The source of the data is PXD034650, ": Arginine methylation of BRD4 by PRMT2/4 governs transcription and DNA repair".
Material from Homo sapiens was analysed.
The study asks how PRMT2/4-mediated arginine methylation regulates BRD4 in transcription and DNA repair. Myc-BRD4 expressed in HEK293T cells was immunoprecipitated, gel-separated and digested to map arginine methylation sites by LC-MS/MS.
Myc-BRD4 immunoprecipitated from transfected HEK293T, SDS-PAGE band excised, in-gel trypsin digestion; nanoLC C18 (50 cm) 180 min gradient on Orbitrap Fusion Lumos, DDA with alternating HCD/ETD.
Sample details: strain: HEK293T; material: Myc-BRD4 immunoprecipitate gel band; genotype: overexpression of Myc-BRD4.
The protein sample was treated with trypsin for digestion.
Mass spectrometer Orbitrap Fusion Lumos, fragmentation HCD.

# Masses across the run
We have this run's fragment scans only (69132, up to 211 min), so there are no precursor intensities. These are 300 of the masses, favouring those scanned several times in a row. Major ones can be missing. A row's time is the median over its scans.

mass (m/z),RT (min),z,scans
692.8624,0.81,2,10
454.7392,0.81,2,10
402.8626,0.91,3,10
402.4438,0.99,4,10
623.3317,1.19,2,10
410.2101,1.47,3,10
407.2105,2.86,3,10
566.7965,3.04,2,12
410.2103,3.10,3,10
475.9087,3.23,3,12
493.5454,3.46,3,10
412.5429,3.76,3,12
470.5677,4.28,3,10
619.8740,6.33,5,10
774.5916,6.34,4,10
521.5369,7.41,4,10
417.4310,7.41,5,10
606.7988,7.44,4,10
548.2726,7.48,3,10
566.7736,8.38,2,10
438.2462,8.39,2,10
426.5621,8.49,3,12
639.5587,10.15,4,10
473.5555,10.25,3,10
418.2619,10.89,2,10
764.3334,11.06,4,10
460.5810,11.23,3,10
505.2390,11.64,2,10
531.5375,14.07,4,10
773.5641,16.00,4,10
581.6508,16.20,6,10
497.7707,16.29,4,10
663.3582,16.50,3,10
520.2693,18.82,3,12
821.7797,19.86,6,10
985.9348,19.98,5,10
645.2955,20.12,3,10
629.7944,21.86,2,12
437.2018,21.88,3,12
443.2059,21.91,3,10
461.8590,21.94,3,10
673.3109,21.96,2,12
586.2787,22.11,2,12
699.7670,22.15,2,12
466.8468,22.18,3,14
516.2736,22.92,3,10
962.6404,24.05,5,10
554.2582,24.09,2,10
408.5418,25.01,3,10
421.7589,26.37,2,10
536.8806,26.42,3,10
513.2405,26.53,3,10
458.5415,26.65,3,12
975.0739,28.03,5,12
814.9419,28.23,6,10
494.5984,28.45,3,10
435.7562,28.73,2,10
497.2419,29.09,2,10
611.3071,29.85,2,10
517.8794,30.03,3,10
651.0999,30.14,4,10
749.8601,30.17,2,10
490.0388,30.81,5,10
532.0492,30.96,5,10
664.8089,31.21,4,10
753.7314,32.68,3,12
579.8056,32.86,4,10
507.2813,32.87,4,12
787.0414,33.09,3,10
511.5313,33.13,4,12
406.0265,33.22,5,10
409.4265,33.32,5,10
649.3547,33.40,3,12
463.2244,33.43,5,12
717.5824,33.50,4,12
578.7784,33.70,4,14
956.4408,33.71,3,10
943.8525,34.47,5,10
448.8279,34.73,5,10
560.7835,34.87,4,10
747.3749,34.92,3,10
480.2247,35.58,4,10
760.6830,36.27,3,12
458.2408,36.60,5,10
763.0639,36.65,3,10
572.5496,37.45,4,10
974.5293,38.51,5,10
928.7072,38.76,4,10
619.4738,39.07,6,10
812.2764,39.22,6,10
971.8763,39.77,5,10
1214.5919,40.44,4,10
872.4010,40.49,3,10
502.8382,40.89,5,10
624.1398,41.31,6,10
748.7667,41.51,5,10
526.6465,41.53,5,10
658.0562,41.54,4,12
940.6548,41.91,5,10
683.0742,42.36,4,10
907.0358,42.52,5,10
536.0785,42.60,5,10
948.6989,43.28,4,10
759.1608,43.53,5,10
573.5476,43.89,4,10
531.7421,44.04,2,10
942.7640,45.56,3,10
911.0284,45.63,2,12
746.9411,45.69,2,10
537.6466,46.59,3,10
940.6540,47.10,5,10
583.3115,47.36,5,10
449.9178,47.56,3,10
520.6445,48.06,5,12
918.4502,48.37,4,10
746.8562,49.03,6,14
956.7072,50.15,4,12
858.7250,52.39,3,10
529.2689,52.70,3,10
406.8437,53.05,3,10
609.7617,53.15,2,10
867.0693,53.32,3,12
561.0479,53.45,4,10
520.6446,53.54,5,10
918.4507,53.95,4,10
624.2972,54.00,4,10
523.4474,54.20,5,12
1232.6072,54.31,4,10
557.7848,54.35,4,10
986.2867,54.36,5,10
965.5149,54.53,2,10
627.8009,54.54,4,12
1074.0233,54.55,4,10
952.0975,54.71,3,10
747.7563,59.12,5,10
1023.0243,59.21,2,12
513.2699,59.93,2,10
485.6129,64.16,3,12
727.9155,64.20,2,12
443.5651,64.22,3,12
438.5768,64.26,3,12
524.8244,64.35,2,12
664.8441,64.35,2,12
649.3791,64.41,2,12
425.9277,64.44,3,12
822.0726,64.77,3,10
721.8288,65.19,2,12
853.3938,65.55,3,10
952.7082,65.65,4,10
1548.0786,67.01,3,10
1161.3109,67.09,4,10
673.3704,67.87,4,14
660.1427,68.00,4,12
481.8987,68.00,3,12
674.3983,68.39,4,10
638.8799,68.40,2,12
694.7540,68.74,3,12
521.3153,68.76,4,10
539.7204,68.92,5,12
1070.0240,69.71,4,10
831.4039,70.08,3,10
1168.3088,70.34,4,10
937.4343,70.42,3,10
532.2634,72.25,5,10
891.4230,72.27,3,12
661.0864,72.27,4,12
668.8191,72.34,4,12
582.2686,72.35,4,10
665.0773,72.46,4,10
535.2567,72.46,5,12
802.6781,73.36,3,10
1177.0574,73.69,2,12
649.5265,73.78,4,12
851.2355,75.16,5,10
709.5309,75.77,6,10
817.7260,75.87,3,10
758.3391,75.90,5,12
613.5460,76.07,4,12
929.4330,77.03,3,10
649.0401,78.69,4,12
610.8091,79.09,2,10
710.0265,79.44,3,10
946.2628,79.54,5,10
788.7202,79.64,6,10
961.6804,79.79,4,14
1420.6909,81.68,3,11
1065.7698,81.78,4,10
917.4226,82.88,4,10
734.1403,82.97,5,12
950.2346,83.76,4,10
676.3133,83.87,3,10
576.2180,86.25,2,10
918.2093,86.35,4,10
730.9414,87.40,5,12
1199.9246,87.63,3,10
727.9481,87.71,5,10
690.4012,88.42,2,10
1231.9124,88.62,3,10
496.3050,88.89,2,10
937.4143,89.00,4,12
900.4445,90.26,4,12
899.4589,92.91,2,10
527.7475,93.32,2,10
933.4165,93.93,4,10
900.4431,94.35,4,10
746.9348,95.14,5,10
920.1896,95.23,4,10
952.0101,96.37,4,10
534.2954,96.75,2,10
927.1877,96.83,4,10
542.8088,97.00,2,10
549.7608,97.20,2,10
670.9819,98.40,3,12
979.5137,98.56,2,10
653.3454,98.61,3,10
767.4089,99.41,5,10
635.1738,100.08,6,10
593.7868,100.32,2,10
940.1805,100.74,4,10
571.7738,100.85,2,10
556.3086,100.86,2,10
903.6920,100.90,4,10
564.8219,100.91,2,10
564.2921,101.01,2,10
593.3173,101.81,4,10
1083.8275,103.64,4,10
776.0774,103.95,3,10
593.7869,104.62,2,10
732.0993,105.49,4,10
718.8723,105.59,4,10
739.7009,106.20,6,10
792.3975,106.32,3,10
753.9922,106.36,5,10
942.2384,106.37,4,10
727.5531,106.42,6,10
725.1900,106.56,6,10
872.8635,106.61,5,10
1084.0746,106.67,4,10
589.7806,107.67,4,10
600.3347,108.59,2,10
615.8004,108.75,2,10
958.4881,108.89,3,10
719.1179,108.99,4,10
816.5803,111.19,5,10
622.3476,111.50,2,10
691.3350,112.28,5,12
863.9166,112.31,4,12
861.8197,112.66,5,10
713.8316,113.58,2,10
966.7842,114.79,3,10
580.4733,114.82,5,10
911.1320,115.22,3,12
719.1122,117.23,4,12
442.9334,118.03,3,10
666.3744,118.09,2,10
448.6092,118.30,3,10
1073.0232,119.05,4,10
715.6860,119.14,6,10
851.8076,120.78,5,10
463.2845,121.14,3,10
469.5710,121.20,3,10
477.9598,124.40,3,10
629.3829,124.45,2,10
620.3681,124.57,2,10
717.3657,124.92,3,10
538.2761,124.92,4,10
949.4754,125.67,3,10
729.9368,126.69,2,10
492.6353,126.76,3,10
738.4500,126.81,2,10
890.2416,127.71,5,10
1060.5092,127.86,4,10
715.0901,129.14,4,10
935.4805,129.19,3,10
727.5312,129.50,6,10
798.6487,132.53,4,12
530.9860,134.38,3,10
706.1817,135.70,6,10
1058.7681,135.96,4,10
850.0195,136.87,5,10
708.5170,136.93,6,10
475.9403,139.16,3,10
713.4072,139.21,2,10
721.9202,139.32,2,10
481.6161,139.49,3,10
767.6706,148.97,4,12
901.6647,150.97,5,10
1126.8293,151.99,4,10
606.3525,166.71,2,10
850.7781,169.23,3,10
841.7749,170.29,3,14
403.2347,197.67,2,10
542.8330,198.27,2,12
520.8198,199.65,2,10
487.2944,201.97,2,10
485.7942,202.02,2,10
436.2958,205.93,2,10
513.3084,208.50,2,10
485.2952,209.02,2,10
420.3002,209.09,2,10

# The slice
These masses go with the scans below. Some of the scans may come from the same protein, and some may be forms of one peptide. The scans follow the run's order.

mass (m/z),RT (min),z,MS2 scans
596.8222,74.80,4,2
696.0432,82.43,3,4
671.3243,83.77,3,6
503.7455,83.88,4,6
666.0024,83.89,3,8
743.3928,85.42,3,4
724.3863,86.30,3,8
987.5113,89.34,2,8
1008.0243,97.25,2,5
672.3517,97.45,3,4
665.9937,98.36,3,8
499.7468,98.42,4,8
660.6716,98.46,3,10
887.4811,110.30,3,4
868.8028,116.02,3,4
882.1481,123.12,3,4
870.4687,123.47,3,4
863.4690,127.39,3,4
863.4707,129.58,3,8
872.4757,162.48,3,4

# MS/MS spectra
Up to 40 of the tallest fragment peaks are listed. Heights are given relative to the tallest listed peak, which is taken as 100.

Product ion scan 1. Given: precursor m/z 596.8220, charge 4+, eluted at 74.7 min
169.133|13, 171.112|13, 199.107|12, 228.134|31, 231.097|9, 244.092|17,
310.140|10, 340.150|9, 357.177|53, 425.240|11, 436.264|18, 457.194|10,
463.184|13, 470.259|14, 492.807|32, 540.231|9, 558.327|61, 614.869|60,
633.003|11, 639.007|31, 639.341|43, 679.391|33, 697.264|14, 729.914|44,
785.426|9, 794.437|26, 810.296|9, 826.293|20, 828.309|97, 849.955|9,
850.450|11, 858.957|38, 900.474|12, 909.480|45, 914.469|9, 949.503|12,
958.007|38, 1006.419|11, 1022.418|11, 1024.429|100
Suggested sequence: INELPTEETEIMIVQAKGRGR - 99%
Labelled peaks: 436.264 y8^2, 492.807 y9^2, 558.327 y10^2, 614.869 y11^2, 679.391 y12^2, 729.914 y13^2, 794.437 y14^2, 858.957 y15^2, 909.480 y16^2, 958.007 y17^2, 639.007 y17^3, 228.134 b2, 357.177 b3, 470.259 b4, 785.426 y14-18^2, 849.955 y15-18^2, 850.450 y15-17^2, 900.474 y16-18^2, 949.503 y17-17^2, 340.150 b3-17, 171.112 int. PT-28, 199.107 int. PT, 231.097 int. TE, 244.092 int. NE, 457.194 int. PTEE, 639.341 y17^3 M+1

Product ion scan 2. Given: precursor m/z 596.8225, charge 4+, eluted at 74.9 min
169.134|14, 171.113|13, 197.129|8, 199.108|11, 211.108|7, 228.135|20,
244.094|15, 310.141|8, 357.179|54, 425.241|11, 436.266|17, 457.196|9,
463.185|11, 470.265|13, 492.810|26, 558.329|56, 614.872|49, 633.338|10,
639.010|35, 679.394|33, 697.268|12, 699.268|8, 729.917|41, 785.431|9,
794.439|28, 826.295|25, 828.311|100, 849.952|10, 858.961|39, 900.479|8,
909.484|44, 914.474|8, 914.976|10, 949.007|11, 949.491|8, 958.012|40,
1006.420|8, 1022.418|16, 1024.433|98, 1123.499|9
The same precursor as scan 1 and at about the same time. The peaks in common include that scan's y11^2, y12^2, y13^2, y14^2, y15^2, y16^2, y17^2 and y17^3.
Suggested sequence: INELPTEETEIMIVQAKGRGR - 99%
Labelled peaks: 436.266 y8^2, 492.810 y9^2, 558.329 y10^2, 614.872 y11^2, 679.394 y12^2, 729.917 y13^2, 794.439 y14^2, 858.961 y15^2, 909.484 y16^2, 958.012 y17^2, 639.010 y17^3, 228.135 b2, 357.179 b3, 470.265 b4, 785.431 y14-18^2, 849.952 y15-18^2, 900.479 y16-18^2, 949.007 y17-18^2, 949.491 y17-17^2, 211.108 b2-17, 171.113 int. PT-28, 199.108 int. PT, 244.094 int. NE, 457.196 int. PTEE

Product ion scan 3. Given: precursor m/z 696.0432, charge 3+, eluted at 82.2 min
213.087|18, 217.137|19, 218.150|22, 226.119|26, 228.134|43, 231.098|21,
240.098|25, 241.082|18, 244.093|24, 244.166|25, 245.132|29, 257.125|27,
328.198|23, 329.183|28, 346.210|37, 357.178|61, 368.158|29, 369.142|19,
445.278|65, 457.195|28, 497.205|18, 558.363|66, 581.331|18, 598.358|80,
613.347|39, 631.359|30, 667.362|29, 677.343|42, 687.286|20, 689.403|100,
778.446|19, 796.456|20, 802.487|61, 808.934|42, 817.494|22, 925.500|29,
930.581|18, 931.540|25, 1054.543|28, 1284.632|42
Suggested sequence: KINELPTEETEIMIVQAK - 99%
Labelled peaks: 218.150 y2, 346.210 y3, 445.278 y4, 558.363 y5, 689.403 y6, 802.487 y7, 931.540 y8, 598.358 b5, 796.456 b7, 925.500 b8, 1054.543 b9, 1284.632 b11, 328.198 y3-18, 329.183 y3-17, 581.331 b5-17, 778.446 b7-18, 213.087 int. TE-18, 217.137 int. IM-28, 228.134 int. IN, 231.098 int. TE, 244.093 int. NE, 245.132 int. IM, 357.178 int. INE, 457.195 int. PTEE, 687.286 int. PTEETE

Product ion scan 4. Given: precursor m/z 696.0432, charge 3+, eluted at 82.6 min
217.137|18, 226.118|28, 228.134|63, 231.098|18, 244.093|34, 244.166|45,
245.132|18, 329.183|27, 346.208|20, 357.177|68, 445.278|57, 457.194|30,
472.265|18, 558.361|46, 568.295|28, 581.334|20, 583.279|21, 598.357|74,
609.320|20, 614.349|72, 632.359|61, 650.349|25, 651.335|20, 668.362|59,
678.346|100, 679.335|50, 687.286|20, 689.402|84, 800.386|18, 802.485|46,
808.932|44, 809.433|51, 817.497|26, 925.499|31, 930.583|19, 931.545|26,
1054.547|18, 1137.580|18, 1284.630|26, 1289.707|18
The same precursor as scan 3 and at about the same time. Shared peaks include scan 3's b8, b9, b11, y3, y4, y5, y6 and y7.
Suggested sequence: KINELPTEETEIMIVQAK - 99%
Labelled peaks: 346.208 y3, 445.278 y4, 558.361 y5, 689.402 y6, 802.485 y7, 598.357 b5, 925.499 b8, 1054.547 b9, 1284.630 b11, 329.183 y3-17, 581.334 b5-17, 1137.580 b10-18, 357.177 int. INE, 457.194 int. PTEE, 687.286 int. PTEETE

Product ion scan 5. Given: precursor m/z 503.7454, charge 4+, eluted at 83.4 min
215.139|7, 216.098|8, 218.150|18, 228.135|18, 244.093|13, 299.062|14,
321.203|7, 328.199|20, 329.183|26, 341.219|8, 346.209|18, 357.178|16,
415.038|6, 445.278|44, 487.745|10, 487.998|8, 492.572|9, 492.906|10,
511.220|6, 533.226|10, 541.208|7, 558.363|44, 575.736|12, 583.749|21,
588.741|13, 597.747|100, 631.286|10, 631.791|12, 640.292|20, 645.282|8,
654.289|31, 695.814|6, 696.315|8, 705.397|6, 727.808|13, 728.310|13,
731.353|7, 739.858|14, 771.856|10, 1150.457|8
Relative to scan 3, this peptide measures about 74.16 Da lighter. The peaks in common include scan 3's y2, y3, y4 and y5.
Suggested sequence: INELPTEETEIM[Oxidation]IVQAK plus a calcium ion in place of two protons (+37.947 Da), site not determined - 90%
Labelled peaks: 218.150 y2, 346.209 y3, 445.278 y4, 558.363 y5, 705.397 y6, 771.856 y13^2, 228.135 b2, 357.178 b3, 328.199 y3-18, 739.858 y13-64^2, 329.183 a3, 487.745 precursor-64^4, 341.219 int. IVQ, 487.998 precursor-64^4 M+1

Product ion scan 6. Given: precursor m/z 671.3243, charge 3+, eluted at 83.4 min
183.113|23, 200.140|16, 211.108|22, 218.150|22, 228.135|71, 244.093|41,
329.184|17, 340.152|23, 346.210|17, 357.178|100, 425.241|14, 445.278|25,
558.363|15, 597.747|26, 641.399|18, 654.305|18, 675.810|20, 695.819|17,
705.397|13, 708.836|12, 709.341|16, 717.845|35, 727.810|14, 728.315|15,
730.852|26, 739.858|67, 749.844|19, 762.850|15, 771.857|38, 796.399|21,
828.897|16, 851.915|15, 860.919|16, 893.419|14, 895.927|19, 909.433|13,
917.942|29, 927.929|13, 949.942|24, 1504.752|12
The same neutral mass as scan 5, in a different charge state and at about the same time. Shared peaks include that scan's b2, b3, y2, y3, y4, y5, y6 and y13^2.
Suggested sequence: INELPTEETEIM[Oxidation]IVQAK and a calcium ion in place of two protons (+37.947 Da), position not fixed by the fragments - 90%
Labelled peaks: 218.150 y2, 346.210 y3, 445.278 y4, 558.363 y5, 705.397 y6, 771.857 y13^2, 949.942 y16^2, 228.135 b2, 357.178 b3, 641.399 y6-64, 739.858 y13-64^2, 762.850 y13-18^2, 917.942 y16-64^2, 211.108 b2-17, 340.152 b3-17, 200.140 a2, 329.184 a3, 244.093 int. NE

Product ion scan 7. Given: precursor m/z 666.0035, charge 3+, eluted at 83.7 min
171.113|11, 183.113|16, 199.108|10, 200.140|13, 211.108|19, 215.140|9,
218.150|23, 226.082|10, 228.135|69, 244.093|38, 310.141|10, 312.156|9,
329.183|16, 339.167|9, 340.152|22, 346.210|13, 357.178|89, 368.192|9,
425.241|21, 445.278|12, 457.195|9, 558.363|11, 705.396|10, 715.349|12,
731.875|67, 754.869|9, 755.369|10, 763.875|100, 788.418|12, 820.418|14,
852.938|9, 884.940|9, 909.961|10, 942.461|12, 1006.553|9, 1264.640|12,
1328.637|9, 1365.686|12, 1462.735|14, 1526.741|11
Compared with scan 6, the neutral mass is about 15.96 Da lighter. Recurring here: scan 6's b2, b3, y2, y3, y4, y5 and y6. Moved by the same mass, divided by the ion's charge: scan 6's y13^2 to 763.875.
Suggested sequence: INELPTEETEIM[Oxidation]IVQAK, carrying a sodium ion in place of a proton (+21.982 Da) at an undetermined site - 90%
Labelled peaks: 218.150 y2, 346.210 y3, 445.278 y4, 558.363 y5, 705.396 y6, 1328.637 y11, 715.349 y12^2, 1526.741 y13, 763.875 y13^2, 820.418 y14^2, 884.940 y15^2, 228.135 b2, 357.178 b3, 1006.553 y9-64, 1264.640 y11-64, 1365.686 y12-64, 1462.735 y13-64, 731.875 y13-64^2, 754.869 y13-18^2, 755.369 y13-17^2, 788.418 y14-64^2, 852.938 y15-64^2, 211.108 b2-17, 339.167 b3-18, 340.152 b3-17, 200.140 a2, 329.183 a3, 171.113 int. PT-28, 199.108 int. PT, 226.082 int. NE-18, 244.093 int. NE, 457.195 int. PTEE

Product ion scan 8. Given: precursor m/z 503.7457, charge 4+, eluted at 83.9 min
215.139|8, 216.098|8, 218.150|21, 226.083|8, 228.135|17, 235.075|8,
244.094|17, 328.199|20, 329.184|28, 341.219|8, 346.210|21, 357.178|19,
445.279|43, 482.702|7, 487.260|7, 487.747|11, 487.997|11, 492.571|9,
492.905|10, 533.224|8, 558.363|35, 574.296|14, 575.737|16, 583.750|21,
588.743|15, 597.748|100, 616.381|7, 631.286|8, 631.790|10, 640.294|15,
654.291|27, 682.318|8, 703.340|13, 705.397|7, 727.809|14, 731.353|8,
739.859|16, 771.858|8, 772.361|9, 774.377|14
The same precursor as scan 5 and at about the same time. Recurring here: that scan's b2, b3, y2, y3, y4, y5, y6 and y13^2.
Suggested sequence: INELPTEETEIM[Oxidation]IVQAK with a calcium ion in place of two protons (+37.947 Da); the site is not settled - 90%
Labelled peaks: 218.150 y2, 346.210 y3, 445.279 y4, 558.363 y5, 705.397 y6, 771.858 y13^2, 228.135 b2, 357.178 b3, 328.199 y3-18, 739.859 y13-64^2, 329.184 a3, 487.747 precursor-64^4, 341.219 int. IVQ, 487.997 precursor-64^4 M+1, 772.361 y13^2 M+1

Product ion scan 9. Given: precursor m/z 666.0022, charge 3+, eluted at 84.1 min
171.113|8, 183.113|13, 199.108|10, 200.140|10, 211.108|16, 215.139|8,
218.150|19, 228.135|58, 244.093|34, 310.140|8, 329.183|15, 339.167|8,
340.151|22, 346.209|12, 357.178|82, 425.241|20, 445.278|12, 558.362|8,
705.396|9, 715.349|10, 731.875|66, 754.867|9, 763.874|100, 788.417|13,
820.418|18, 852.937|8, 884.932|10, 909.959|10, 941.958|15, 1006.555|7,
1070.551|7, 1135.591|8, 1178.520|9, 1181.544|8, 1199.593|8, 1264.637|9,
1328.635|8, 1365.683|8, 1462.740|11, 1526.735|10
Same precursor as scan 7 and at about the same time. The peaks in common include that scan's y5, y6, y11, y12^2, y13, y13^2, y14^2 and y15^2.
Suggested sequence: INELPTEETEIM[Oxidation]IVQAK, carrying a sodium ion in place of a proton (+21.982 Da) at an undetermined site - 90%
Labelled peaks: 218.150 y2, 346.209 y3, 445.278 y4, 558.362 y5, 705.396 y6, 1070.551 y9, 1199.593 y10, 1328.635 y11, 715.349 y12^2, 1526.735 y13, 763.874 y13^2, 820.418 y14^2, 884.932 y15^2, 941.958 y16^2, 228.135 b2, 357.178 b3, 1178.520 b10, 1006.555 y9-64, 1135.591 y10-64, 1264.637 y11-64, 1365.683 y12-64, 1462.740 y13-64, 731.875 y13-64^2, 754.867 y13-18^2, 788.417 y14-64^2, 852.937 y15-64^2, 909.959 y16-64^2, 211.108 b2-17, 339.167 b3-18, 340.151 b3-17, 200.140 a2, 329.183 a3, 171.113 int. PT-28, 199.108 int. PT, 244.093 int. NE

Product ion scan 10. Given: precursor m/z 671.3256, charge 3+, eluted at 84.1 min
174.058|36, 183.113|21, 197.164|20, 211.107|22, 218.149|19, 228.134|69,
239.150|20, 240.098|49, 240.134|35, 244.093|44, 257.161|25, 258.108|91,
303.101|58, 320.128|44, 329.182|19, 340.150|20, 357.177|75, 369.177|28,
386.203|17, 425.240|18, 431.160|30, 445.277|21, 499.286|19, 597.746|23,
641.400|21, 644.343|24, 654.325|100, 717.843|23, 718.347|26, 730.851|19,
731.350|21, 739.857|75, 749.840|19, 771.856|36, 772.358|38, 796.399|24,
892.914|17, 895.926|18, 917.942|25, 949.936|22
Suggested sequence: INELPTEETEIM[Oxidation]IVQAK with a calcium ion in place of two protons (+37.947 Da); the site is not settled - 40%; or anything else - 60%
Labelled peaks: 218.149 y2, 445.277 y4, 771.856 y13^2, 892.914 y15^2, 949.936 y16^2, 228.134 b2, 357.177 b3, 641.400 y6-64, 739.857 y13-64^2, 917.942 y16-64^2, 211.107 b2-17, 340.150 b3-17, 329.182 a3, 772.358 y13^2 M+1

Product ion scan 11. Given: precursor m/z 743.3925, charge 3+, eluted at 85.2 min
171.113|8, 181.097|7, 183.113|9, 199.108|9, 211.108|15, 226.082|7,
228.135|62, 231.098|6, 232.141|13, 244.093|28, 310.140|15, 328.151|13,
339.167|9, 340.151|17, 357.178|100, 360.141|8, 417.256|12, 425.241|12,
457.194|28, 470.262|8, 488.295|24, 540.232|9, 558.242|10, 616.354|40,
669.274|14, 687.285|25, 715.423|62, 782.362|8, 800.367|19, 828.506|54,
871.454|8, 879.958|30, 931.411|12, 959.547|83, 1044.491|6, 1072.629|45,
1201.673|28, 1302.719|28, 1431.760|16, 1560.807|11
Compared with scan 1, the neutral mass is about 156.10 Da lighter. Shared peaks include scan 1's b2, b3 and b4. Shifted by that mass, divided by the ion's charge: that scan's y17^2 to 879.958 (y15^2 here).
Suggested sequence: INELPTEETEIMIVQAK[Carbamidomethyl]GR - 75%; or anything else - 25%
Labelled peaks: 232.141 y2, 417.256 y3, 488.295 y4, 616.354 y5, 715.423 y6, 828.506 y7, 959.547 y8, 1072.629 y9, 1201.673 y10, 1302.719 y11, 1431.760 y12, 1560.807 y13, 879.958 y15^2, 228.135 b2, 357.178 b3, 470.262 b4, 211.108 b2-17, 339.167 b3-18, 340.151 b3-17, 171.113 int. PT-28, 181.097 int. PT-18, 199.108 int. PT, 226.082 int. NE-18, 231.098 int. TE, 244.093 int. NE, 310.140 int. PTE-18, 328.151 int. PTE, 360.141 int. TEE, 457.194 int. PTEE, 558.242 int. PTEET, 687.285 int. PTEETE

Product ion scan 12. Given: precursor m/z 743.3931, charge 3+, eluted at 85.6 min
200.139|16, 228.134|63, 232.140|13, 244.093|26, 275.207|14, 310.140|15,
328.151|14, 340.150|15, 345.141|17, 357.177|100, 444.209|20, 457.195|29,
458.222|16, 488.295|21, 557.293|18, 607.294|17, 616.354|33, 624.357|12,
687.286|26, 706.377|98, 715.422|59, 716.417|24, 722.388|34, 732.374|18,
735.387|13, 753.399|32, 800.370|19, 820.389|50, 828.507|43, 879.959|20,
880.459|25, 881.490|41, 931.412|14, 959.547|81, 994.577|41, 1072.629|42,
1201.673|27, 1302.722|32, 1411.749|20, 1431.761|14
Against scan 1, this peptide measures about 156.10 Da lighter. Recurring here: that scan's b2 and b3. Shifted by that mass, divided by the ion's charge: scan 1's y17^2 to 879.959 (y15^2 here).
Suggested sequence: INELPTEETEIMIVQAK[Carbamidomethyl]GR - 70%; or anything else - 30%
Labelled peaks: 232.140 y2, 488.295 y4, 616.354 y5, 715.422 y6, 828.507 y7, 959.547 y8, 1072.629 y9, 1201.673 y10, 1302.722 y11, 1431.761 y12, 879.959 y15^2, 228.134 b2, 357.177 b3, 340.150 b3-17, 200.139 a2, 244.093 int. NE, 310.140 int. PTE-18, 328.151 int. PTE, 457.195 int. PTEE, 687.286 int. PTEETE, 880.459 y15^2 M+1

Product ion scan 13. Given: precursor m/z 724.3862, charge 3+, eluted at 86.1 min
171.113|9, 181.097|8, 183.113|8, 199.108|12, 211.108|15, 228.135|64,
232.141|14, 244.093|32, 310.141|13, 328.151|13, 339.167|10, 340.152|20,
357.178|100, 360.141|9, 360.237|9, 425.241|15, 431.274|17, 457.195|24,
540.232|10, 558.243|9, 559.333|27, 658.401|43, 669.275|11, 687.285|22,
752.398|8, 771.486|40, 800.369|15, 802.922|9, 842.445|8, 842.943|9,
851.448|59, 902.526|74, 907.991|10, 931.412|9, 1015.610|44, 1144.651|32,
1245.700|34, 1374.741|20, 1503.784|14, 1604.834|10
Relative to scan 1, the neutral mass is about 213.12 Da lighter. Recurring here: scan 1's b2 and b3. Shifted by that mass, divided by the ion's charge: that scan's y15^2 to 752.398 (y13^2 here), y16^2 to 802.922 (y14^2 here), y17^2 to 851.448 (y15^2 here).
Suggested sequence: INELPTEETEIMIVQAKGR - 99%
Labelled peaks: 232.141 y2, 360.237 y3, 431.274 y4, 559.333 y5, 658.401 y6, 771.486 y7, 902.526 y8, 1015.610 y9, 1144.651 y10, 1245.700 y11, 1374.741 y12, 1503.784 y13, 752.398 y13^2, 1604.834 y14, 802.922 y14^2, 851.448 y15^2, 907.991 y16^2, 228.135 b2, 357.178 b3, 842.445 y15-18^2, 842.943 y15-17^2, 211.108 b2-17, 339.167 b3-18, 340.152 b3-17, 171.113 int. PT-28, 181.097 int. PT-18, 199.108 int. PT, 244.093 int. NE, 310.141 int. PTE-18, 328.151 int. PTE, 360.141 int. TEE, 457.195 int. PTEE, 558.243 int. PTEET, 687.285 int. PTEETE

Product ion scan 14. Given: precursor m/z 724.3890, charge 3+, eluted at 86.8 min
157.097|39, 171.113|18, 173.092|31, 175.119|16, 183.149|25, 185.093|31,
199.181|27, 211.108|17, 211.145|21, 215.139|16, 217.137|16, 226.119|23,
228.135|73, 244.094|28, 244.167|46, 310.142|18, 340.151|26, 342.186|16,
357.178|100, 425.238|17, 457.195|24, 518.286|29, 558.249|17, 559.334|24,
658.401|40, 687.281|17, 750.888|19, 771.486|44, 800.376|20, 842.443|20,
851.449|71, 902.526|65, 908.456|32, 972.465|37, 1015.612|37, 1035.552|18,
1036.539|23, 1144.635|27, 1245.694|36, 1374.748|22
The same precursor as scan 13. Shared peaks include scan 13's y5, y6, y7, y8, y9, y11, y12 and y15^2.
Suggested sequence: INELPTEETEIMIVQAKGR - 90%
Labelled peaks: 175.119 y1, 559.334 y5, 658.401 y6, 771.486 y7, 902.526 y8, 1015.612 y9, 1245.694 y11, 1374.748 y12, 851.449 y15^2, 228.135 b2, 357.178 b3, 842.443 y15-18^2, 211.108 b2-17, 340.151 b3-17, 183.149 int. LP-28, 211.145 int. LP, 244.094 int. NE, 457.195 int. PTEE, 687.281 int. PTEETE

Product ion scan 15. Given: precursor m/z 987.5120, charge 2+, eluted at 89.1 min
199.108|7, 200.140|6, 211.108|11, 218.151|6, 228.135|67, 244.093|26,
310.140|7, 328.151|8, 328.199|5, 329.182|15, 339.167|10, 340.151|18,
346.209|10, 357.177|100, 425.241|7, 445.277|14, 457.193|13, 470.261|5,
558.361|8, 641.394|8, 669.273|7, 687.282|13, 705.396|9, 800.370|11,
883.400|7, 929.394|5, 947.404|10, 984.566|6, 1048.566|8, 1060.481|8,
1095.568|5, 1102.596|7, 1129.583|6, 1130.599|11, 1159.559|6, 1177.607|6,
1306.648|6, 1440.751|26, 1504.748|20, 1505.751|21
Compared with scan 9, this peptide measures about 21.98 Da lighter. Recurring here: that scan's b2, b3, y2, y3, y4, y5 and y6. Moved by the same mass: scan 9's y9 to 1048.566, y10 to 1177.607, y11 to 1306.648, y13 to 1504.748.
Suggested sequence: INELPTEETEIM[Oxidation]IVQAK - 99%
Labelled peaks: 218.151 y2, 346.209 y3, 445.277 y4, 558.361 y5, 705.396 y6, 1048.566 y9, 1177.607 y10, 1306.648 y11, 1504.748 y13, 228.135 b2, 357.177 b3, 470.261 b4, 328.199 y3-18, 641.394 y6-64, 984.566 y9-64, 1440.751 y13-64, 211.108 b2-17, 339.167 b3-18, 340.151 b3-17, 200.140 a2, 329.182 a3, 199.108 int. PT, 244.093 int. NE, 310.140 int. PTE-18, 328.151 int. PTE, 457.193 int. PTEE, 687.282 int. PTEETE, 1505.751 y13 M+1

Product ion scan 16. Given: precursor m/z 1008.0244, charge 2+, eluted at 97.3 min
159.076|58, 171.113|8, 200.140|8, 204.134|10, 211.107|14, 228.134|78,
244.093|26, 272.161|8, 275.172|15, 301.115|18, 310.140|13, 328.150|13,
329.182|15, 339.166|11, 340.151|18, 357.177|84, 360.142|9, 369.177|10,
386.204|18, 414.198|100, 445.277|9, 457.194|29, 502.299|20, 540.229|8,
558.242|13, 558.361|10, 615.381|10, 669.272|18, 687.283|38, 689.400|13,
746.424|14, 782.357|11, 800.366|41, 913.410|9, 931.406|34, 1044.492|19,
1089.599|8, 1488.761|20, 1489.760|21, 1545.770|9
Suggested sequence: unassigned

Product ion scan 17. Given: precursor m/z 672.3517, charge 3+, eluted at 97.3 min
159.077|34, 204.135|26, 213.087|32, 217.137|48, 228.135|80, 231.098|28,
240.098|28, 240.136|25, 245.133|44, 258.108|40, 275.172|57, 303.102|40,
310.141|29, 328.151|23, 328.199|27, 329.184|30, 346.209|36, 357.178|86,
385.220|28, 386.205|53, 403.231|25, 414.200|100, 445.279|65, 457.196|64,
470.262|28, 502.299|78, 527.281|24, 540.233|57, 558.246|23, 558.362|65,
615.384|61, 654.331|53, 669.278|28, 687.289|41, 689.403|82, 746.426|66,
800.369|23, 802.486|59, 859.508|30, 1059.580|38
Suggested sequence: no peptide assigned

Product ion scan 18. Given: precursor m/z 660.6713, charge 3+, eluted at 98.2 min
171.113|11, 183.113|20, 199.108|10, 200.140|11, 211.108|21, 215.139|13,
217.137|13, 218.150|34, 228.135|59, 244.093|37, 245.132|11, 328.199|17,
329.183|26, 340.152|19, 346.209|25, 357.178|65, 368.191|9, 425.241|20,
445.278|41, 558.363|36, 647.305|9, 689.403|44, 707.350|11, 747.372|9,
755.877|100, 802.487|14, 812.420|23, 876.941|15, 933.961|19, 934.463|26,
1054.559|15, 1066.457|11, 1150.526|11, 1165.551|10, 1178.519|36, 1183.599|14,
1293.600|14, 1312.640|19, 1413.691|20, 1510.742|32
Against scan 9, this peptide measures about 15.99 Da lighter. The peaks in common include scan 9's b2, b3, b10, y2, y3, y4 and y5. Shifted by that mass, divided by the ion's charge: scan 9's y6 to 689.403, y9 to 1054.559, y10 to 1183.599, y11 to 1312.640, y12^2 to 707.350.
Suggested sequence: INELPTEETEIMIVQAK with a sodium ion in place of a proton (+21.982 Da) (unlocalised) - 90%
Labelled peaks: 218.150 y2, 346.209 y3, 445.278 y4, 558.363 y5, 689.403 y6, 802.487 y7, 1054.559 y9, 1183.599 y10, 1312.640 y11, 1413.691 y12, 707.350 y12^2, 1510.742 y13, 755.877 y13^2, 812.420 y14^2, 876.941 y15^2, 933.961 y16^2, 228.135 b2, 357.178 b3, 1178.519 b10, 328.199 y3-18, 211.108 b2-17, 340.152 b3-17, 200.140 a2, 329.183 a3, 1150.526 a10, 171.113 int. PT-28, 199.108 int. PT, 217.137 int. IM-28, 244.093 int. NE, 245.132 int. IM, 934.463 y16^2 M+1

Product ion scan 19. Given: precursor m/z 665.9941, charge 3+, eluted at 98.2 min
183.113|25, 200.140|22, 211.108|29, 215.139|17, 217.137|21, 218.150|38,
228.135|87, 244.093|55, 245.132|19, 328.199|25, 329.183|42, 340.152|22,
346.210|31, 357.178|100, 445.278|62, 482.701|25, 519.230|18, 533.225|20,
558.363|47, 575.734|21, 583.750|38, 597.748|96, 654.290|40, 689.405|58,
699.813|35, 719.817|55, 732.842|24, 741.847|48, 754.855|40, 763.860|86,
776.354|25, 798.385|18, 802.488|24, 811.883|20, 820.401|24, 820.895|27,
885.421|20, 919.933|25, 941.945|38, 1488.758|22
Against scan 6, this peptide measures about 15.99 Da lighter. Recurring here: that scan's b2, b3, y2, y3, y4 and y5. Moved by the same mass, divided by the ion's charge: that scan's y6 to 689.405, y13^2 to 763.860, y16^2 to 941.945.
Suggested sequence: INELPTEETEIMIVQAK with a calcium ion in place of two protons (+37.947 Da); the site is not settled - 90%
Labelled peaks: 218.150 y2, 346.210 y3, 445.278 y4, 558.363 y5, 689.405 y6, 802.488 y7, 763.860 y13^2, 820.401 y14^2, 941.945 y16^2, 228.135 b2, 357.178 b3, 328.199 y3-18, 754.855 y13-18^2, 811.883 y14-17^2, 211.108 b2-17, 340.152 b3-17, 200.140 a2, 329.183 a3, 217.137 int. IM-28, 244.093 int. NE, 245.132 int. IM

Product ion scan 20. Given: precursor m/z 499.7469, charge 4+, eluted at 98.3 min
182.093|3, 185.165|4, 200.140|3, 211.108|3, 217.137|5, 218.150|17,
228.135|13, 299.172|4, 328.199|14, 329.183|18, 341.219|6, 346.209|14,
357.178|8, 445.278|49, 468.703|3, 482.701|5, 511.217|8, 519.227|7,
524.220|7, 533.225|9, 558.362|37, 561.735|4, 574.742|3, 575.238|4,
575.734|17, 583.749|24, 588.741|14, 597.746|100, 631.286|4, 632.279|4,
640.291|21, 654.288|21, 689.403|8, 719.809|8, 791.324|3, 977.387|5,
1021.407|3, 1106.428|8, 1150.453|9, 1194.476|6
Same neutral mass as scan 19, in a different charge state and at about the same time. Recurring here: that scan's b2, b3, y2, y3, y4, y5 and y6.
Suggested sequence: INELPTEETEIMIVQAK plus a calcium ion in place of two protons (+37.947 Da), site not determined - 90%
Labelled peaks: 218.150 y2, 346.209 y3, 445.278 y4, 558.362 y5, 689.403 y6, 228.135 b2, 357.178 b3, 1194.476 b10, 328.199 y3-18, 211.108 b2-17, 200.140 a2, 329.183 a3, 299.172 int. VQA, 341.219 int. IVQ

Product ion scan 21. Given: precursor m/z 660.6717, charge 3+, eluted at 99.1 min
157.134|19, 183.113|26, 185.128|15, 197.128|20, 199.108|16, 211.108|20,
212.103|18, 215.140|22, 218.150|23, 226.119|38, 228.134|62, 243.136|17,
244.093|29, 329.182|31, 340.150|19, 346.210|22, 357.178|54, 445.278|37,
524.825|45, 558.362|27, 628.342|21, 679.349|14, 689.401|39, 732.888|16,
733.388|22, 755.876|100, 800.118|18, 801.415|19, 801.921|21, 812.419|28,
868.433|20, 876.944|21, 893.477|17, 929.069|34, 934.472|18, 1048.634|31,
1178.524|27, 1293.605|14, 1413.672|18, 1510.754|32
The same precursor as scan 18. A modification may sit on another residue here, which would move the fragments between the two sites. The peaks in common include scan 18's y3, y4, y5, y6, y13, y13^2, y14^2 and y15^2.
Suggested sequence: INELPTEETEIMIVQAK with a sodium ion in place of a proton (+21.982 Da) (unlocalised) - 90%
Labelled peaks: 218.150 y2, 346.210 y3, 445.278 y4, 558.362 y5, 689.401 y6, 1510.754 y13, 755.876 y13^2, 812.419 y14^2, 876.944 y15^2, 228.134 b2, 357.178 b3, 1178.524 b10, 868.433 y15-17^2, 211.108 b2-17, 340.150 b3-17, 329.182 a3, 199.108 int. PT, 215.140 int. EL-28, 243.136 int. EL, 244.093 int. NE

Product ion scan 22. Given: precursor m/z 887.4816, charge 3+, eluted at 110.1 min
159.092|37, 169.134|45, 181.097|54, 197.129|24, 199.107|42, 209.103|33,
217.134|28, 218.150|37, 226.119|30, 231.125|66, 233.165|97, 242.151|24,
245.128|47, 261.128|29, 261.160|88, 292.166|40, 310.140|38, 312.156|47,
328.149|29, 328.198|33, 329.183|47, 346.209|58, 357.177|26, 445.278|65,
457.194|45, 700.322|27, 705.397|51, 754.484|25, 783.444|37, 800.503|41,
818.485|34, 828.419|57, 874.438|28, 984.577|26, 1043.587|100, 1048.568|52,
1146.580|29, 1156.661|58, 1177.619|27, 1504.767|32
Relative to scan 15, the neutral mass is about 686.41 Da heavier. Shared peaks include scan 15's y2, y3, y4, y6, y9, y10 and y13. Moved by the same mass: scan 15's b3 to 1043.587 (b8 here), b4 to 1156.661 (b9 here).
Suggested sequence: LFLQK[Carbamidomethyl]INELPTEETEIM[Oxidation]IVQAK - 65%; or LFLQKINE[Carbamidomethyl]LPTEETEIM[Oxidation]IVQAK - 5%; or anything else - 30%
These differ only in where the modification sits.
Labelled peaks for the leading candidate: 218.150 y2, 346.209 y3, 445.278 y4, 705.397 y6, 818.485 y7, 1048.568 y9, 1177.619 y10, 1504.767 y13, 261.160 b2, 800.503 b6, 1043.587 b8, 1156.661 b9, 328.198 y3-18, 329.183 y3-17, 754.484 y7-64, 984.577 y9-64, 233.165 a2, 181.097 int. PT-18, 199.107 int. PT, 242.151 int. LQ, 261.128 int. IM[Oxidation], 310.140 int. PTE-18, 328.149 int. PTE, 357.177 int. INE, 457.194 int. PTEE

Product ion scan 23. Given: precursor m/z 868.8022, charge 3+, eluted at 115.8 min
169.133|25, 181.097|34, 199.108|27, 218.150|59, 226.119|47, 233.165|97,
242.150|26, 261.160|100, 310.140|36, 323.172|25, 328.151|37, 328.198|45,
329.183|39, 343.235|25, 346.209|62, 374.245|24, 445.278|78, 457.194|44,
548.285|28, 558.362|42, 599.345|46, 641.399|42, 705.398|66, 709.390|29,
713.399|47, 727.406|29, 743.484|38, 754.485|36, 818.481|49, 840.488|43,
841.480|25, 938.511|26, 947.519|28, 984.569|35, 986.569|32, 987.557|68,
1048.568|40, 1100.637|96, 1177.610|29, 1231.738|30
Against scan 15, the neutral mass is about 630.38 Da heavier. Shared peaks include that scan's y2, y3, y4, y5, y6, y9 and y10. Moved by the same mass: that scan's b3 to 987.557 (b8 here), b4 to 1100.637 (b9 here).
Suggested sequence: LFLQKIN[Deamidated]ELPTEETEIM[Oxidation]IVQAK - 80%; or LFLQ[Deamidated]KINELPTEETEIM[Oxidation]IVQAK - 15%
These differ only in where the modification sits.
Labelled peaks for the leading candidate: 218.150 y2, 346.209 y3, 445.278 y4, 558.362 y5, 705.398 y6, 818.481 y7, 947.519 y8, 1048.568 y9, 1177.610 y10, 261.160 b2, 374.245 b3, 743.484 b6, 987.557 b8, 1100.637 b9, 599.345 b10^2, 328.198 y3-18, 329.183 y3-17, 641.399 y6-64, 754.485 y7-64, 984.569 y9-64, 841.480 b7-17, 233.165 a2, 181.097 int. PT-18, 199.108 int. PT, 242.150 int. LQ, 310.140 int. PTE-18, 328.151 int. PTE, 457.194 int. PTEE

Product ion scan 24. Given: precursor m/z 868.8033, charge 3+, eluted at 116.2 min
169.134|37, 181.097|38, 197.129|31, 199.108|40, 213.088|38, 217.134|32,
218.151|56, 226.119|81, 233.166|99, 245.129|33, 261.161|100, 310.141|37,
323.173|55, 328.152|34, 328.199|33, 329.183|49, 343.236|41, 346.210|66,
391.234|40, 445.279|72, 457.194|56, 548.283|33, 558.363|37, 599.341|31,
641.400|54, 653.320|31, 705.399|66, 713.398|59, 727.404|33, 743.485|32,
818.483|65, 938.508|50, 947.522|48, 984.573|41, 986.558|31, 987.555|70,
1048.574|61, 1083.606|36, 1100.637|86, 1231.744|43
Compared with scan 15, this peptide measures about 630.38 Da heavier. Recurring here: scan 15's y2, y3, y4, y5, y6 and y9. Moved by the same mass: that scan's b3 to 987.555 (b8 here), b4 to 1100.637 (b9 here).
Suggested sequence: LFLQKIN[Deamidated]ELPTEETEIM[Oxidation]IVQAK - 90%
Labelled peaks: 218.151 y2, 346.210 y3, 445.279 y4, 558.363 y5, 705.399 y6, 818.483 y7, 947.522 y8, 1048.574 y9, 261.161 b2, 743.485 b6, 987.555 b8, 1100.637 b9, 328.199 y3-18, 329.183 y3-17, 641.400 y6-64, 984.573 y9-64, 1083.606 b9-17, 233.166 a2, 181.097 int. PT-18, 199.108 int. PT, 310.141 int. PTE-18, 328.152 int. PTE, 457.194 int. PTEE

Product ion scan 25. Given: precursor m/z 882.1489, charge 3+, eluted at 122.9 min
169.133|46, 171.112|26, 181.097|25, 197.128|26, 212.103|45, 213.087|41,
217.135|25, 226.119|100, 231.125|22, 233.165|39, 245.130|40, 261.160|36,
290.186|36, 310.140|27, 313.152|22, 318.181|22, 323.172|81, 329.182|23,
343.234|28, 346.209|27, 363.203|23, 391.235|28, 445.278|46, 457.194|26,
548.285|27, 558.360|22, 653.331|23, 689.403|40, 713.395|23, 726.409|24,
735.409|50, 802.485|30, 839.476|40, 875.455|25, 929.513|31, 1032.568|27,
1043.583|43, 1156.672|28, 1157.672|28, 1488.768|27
Suggested sequence: [Carbamidomethyl]-LFLQKINELPTEETEIMIVQAK - 15%; or LFLQK[Carbamidomethyl]INELPTEETEIMIVQAK - 10%; or LFLQKINE[Carbamidomethyl]LPTEETEIMIVQAK - 10%; or anything else - 65%
These differ only in where the modification sits.
Labelled peaks for the leading candidate: 346.209 y3, 445.278 y4, 558.360 y5, 689.403 y6, 802.485 y7, 1032.568 y9, 1488.768 y13, 171.112 b1, 318.181 b2, 1043.583 b8, 1156.672 b9, 329.182 y3-17, 290.186 a2, 457.194 int. PTEE, 1157.672 b9 M+1

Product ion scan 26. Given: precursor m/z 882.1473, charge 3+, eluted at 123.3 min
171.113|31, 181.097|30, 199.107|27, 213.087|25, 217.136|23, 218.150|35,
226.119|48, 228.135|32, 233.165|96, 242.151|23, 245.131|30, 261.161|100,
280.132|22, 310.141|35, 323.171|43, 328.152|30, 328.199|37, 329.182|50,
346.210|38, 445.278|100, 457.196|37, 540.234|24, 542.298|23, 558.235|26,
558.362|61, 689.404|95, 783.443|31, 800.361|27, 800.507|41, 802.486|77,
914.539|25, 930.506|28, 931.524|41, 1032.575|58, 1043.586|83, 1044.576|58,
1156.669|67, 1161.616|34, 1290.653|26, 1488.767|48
Relative to scan 3, this peptide measures about 558.31 Da heavier. Shared peaks include scan 3's y2, y3, y4, y5, y6, y7 and y8. Moved by the same mass: that scan's b5 to 1156.669 (b9 here).
Suggested sequence: LFLQK[Carbamidomethyl]INELPTEETEIMIVQAK - 60%; or [Carbamidomethyl]-LFLQKINELPTEETEIMIVQAK - 5%; or anything else - 35%
These differ only in where the modification sits.
Labelled peaks for the leading candidate: 218.150 y2, 346.210 y3, 445.278 y4, 558.362 y5, 689.404 y6, 802.486 y7, 931.524 y8, 1032.575 y9, 1161.616 y10, 1290.653 y11, 1488.767 y13, 261.161 b2, 800.507 b6, 914.539 b7, 1043.586 b8, 1156.669 b9, 328.199 y3-18, 329.182 y3-17, 233.165 a2, 171.113 int. PT-28, 181.097 int. PT-18, 199.107 int. PT, 217.136 int. IM-28, 228.135 int. IN, 242.151 int. LQ, 245.131 int. IM, 310.141 int. PTE-18, 328.152 int. PTE, 457.196 int. PTEE

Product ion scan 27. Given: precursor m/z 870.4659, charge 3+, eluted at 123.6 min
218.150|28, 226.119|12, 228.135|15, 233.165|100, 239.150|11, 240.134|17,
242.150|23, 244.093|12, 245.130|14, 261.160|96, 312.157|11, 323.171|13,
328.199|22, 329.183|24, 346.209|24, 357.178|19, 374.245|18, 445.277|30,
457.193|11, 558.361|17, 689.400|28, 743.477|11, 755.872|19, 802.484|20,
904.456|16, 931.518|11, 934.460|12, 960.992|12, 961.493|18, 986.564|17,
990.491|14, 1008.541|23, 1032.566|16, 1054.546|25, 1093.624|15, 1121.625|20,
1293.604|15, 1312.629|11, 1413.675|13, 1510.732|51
Against scan 21, the neutral mass is about 629.38 Da heavier. Recurring here: scan 21's y2, y3, y4, y5, y6, y13 and y13^2. Shifted by that mass: that scan's b3 to 986.564 (b8 here).
Suggested sequence: LFLQKINELPTEETEIMIVQAK with a sodium ion in place of a proton (+21.982 Da) (unlocalised) - 90%
Labelled peaks: 218.150 y2, 346.209 y3, 445.277 y4, 558.361 y5, 689.400 y6, 802.484 y7, 931.518 y8, 1032.566 y9, 1312.629 y11, 1413.675 y12, 1510.732 y13, 755.872 y13^2, 990.491 y17^2, 1054.546 y18^2, 261.160 b2, 374.245 b3, 743.477 b6, 986.564 b8, 904.456 b15^2, 960.992 b16^2, 328.199 y3-18, 329.183 y3-17, 233.165 a2, 228.135 int. IN, 242.150 int. LQ, 244.093 int. NE, 245.130 int. IM, 357.178 int. INE, 961.493 b16^2 M+1

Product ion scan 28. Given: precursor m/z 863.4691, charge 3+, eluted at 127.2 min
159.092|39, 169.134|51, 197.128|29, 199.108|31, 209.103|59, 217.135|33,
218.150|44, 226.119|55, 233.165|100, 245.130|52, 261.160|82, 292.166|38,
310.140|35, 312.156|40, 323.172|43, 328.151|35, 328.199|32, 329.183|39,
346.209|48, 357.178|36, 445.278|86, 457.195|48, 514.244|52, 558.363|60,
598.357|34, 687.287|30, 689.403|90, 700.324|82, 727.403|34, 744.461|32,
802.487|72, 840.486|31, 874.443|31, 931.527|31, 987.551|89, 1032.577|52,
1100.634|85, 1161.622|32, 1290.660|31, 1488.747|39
Compared with scan 24, the neutral mass is about 16.00 Da lighter. The peaks in common include that scan's b2, b8, b9, y2, y3, y4 and y5. Shifted by that mass: that scan's y6 to 689.403, y7 to 802.487, y8 to 931.527, y9 to 1032.577.
Suggested sequence: LFLQ[Deamidated]KINELPTEETEIMIVQAK - 80%; or LFLQKIN[Deamidated]ELPTEETEIMIVQAK - 15%
These differ only in where the modification sits.
Labelled peaks for the leading candidate: 218.150 y2, 346.209 y3, 445.278 y4, 558.363 y5, 689.403 y6, 802.487 y7, 931.527 y8, 1032.577 y9, 1161.622 y10, 1290.660 y11, 1488.747 y13, 261.160 b2, 744.461 b6, 987.551 b8, 1100.634 b9, 328.199 y3-18, 329.183 y3-17, 233.165 a2, 199.108 int. PT, 245.130 int. IM, 310.140 int. PTE-18, 328.151 int. PTE, 357.178 int. INE, 457.195 int. PTEE, 687.287 int. PTEETE

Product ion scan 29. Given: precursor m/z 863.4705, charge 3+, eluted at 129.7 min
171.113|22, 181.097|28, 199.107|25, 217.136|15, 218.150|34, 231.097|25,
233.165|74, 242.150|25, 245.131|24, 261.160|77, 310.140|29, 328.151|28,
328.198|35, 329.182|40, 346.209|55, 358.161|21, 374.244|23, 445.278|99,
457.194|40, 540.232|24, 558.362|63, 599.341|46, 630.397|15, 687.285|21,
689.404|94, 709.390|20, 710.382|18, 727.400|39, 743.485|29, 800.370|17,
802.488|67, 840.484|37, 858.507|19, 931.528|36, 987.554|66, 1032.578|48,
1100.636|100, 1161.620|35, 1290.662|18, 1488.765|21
Against scan 24, the neutral mass is about 16.00 Da lighter. Shared peaks include scan 24's b2, b6, b8, b9, y2, y3, y4 and y5. Moved by the same mass: scan 24's y6 to 689.404, y7 to 802.488, y8 to 931.528, y9 to 1032.578.
Suggested sequence: LFLQKIN[Deamidated]ELPTEETEIMIVQAK - 98%
Labelled peaks: 218.150 y2, 346.209 y3, 445.278 y4, 558.362 y5, 689.404 y6, 802.488 y7, 931.528 y8, 1032.578 y9, 1161.620 y10, 1290.662 y11, 1488.765 y13, 261.160 b2, 374.244 b3, 630.397 b5, 743.485 b6, 858.507 b7, 987.554 b8, 1100.636 b9, 328.198 y3-18, 329.182 y3-17, 233.165 a2, 171.113 int. PT-28, 181.097 int. PT-18, 199.107 int. PT, 217.136 int. IM-28, 231.097 int. TE, 242.150 int. LQ, 245.131 int. IM, 310.140 int. PTE-18, 328.151 int. PTE, 358.161 int. IN[Deamidated]E, 457.194 int. PTEE, 687.285 int. PTEETE

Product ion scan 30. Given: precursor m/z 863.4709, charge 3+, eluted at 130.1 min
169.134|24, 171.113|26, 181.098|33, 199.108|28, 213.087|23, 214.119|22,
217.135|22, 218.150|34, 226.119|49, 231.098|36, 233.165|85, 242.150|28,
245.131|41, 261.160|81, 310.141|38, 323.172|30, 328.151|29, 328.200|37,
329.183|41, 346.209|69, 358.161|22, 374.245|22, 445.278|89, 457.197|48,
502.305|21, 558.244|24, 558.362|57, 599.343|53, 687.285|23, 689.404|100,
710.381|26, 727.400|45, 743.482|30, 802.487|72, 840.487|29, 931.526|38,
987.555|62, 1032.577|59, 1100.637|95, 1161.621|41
Same precursor as scan 29 and at about the same time. The peaks in common include scan 29's y3, y4, y5, y6, y7, y8, y9 and y10.
Suggested sequence: LFLQKIN[Deamidated]ELPTEETEIMIVQAK - 95%
Labelled peaks: 218.150 y2, 346.209 y3, 445.278 y4, 558.362 y5, 689.404 y6, 802.487 y7, 931.526 y8, 1032.577 y9, 1161.621 y10, 261.160 b2, 374.245 b3, 502.305 b4, 743.482 b6, 987.555 b8, 1100.637 b9, 599.343 b10^2, 328.200 y3-18, 329.183 y3-17, 233.165 a2, 171.113 int. PT-28, 181.098 int. PT-18, 199.108 int. PT, 213.087 int. TE-18, 217.135 int. IM-28, 231.098 int. TE, 242.150 int. LQ, 245.131 int. IM, 310.141 int. PTE-18, 328.151 int. PTE, 358.161 int. IN[Deamidated]E, 457.197 int. PTEE, 558.244 int. PTEET, 687.285 int. PTEETE

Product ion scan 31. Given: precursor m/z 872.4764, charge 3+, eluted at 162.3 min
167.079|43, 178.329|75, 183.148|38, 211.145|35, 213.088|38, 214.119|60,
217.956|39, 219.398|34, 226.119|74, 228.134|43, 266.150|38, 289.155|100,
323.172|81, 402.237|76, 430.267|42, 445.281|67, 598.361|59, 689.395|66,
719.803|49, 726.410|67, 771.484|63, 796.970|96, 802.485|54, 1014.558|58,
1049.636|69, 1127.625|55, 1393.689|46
Suggested sequence: [Formyl]-LFLQKINELPTEETEIMIVQAK - 40%; or anything else - 60%
Labelled peaks: 445.281 y4, 689.395 y6, 802.485 y7, 289.155 b2, 402.237 b3, 771.484 b6, 1014.558 b8, 1127.625 b9

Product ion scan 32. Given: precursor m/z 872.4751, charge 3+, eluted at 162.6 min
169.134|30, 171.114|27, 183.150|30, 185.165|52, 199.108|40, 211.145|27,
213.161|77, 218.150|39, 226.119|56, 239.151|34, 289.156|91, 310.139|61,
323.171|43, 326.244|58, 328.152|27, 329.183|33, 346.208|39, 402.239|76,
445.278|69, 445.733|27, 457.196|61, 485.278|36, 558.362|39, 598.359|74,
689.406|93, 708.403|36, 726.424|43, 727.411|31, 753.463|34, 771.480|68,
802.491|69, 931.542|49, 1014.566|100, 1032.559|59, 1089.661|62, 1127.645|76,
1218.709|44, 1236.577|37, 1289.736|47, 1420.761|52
Against scan 27, this peptide measures about 6.03 Da heavier. Shared peaks include that scan's y2, y3, y4, y5, y6 and y7.
Suggested sequence: [Formyl]-LFLQKINELPTEETEIMIVQAK - 90%
Labelled peaks: 218.150 y2, 346.208 y3, 445.278 y4, 558.362 y5, 689.406 y6, 802.491 y7, 931.542 y8, 289.156 b2, 402.239 b3, 771.480 b6, 1014.566 b8, 1127.645 b9, 329.183 y3-17, 753.463 b6-18, 171.114 int. PT-28, 183.150 int. LP-28, 185.165 int. IV-28, 199.108 int. PT, 211.145 int. LP, 213.161 int. IV, 310.139 int. PTE-18, 328.152 int. PTE, 457.196 int. PTEE

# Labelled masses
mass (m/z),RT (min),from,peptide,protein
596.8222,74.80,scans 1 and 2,INELPTEETEIMIVQAKGRGR,BRD4
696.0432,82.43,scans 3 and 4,KINELPTEETEIMIVQAK,BRD4
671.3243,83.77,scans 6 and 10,"INELPTEETEIM[Oxidation]IVQAK and a calcium ion in place of two protons (+37.947 Da), position not fixed by the fragments",BRD4
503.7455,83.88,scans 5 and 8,"INELPTEETEIM[Oxidation]IVQAK, carrying a calcium ion in place of two protons (+37.947 Da) at an undetermined site",BRD4
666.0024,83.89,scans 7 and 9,"INELPTEETEIM[Oxidation]IVQAK, carrying a sodium ion in place of a proton (+21.982 Da) at an undetermined site",BRD4
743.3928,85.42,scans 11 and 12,INELPTEETEIMIVQAK[Carbamidomethyl]GR (uncertain),"BRD4, if the peptide is right"
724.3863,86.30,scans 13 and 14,INELPTEETEIMIVQAKGR,BRD4
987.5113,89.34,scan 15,INELPTEETEIM[Oxidation]IVQAK,BRD4
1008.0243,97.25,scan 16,unassigned,-
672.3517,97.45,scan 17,unassigned,-
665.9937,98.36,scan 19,"INELPTEETEIMIVQAK plus a calcium ion in place of two protons (+37.947 Da), site not determined",BRD4
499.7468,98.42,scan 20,"INELPTEETEIMIVQAK plus a calcium ion in place of two protons (+37.947 Da), site not determined",BRD4
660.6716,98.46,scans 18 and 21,INELPTEETEIMIVQAK with a sodium ion in place of a proton (+21.982 Da) (unlocalised),BRD4
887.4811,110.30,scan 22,LFLQK[Carbamidomethyl]INELPTEETEIM[Oxidation]IVQAK (uncertain),"BRD4, if the peptide is right"
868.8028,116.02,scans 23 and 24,LFLQKIN[Deamidated]ELPTEETEIM[Oxidation]IVQAK,BRD4
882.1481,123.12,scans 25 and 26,LFLQK[Carbamidomethyl]INELPTEETEIMIVQAK (uncertain),"BRD4, if the peptide is right"
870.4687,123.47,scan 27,"LFLQKINELPTEETEIMIVQAK plus a sodium ion in place of a proton (+21.982 Da), site not determined",BRD4
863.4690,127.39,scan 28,LFLQ[Deamidated]KINELPTEETEIMIVQAK (site uncertain),BRD4
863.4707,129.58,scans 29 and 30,LFLQKIN[Deamidated]ELPTEETEIMIVQAK,BRD4
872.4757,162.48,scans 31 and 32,[Formyl]-LFLQKINELPTEETEIMIVQAK,BRD4

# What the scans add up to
- Scans 1, 2, 3, 4, 5, 6, 7, 8, 9, 13, 14, 15, 18, 19, 20, 21, 23, 24, 27, 28, 29, 30 and 32: 5 peptides of Bromodomain-containing protein 4 (BRD4, O60885). These scans cover residues 156-181 of its 1362 residues. Scans 10, 11, 12, 22, 25, 26 and 31 may belong here too.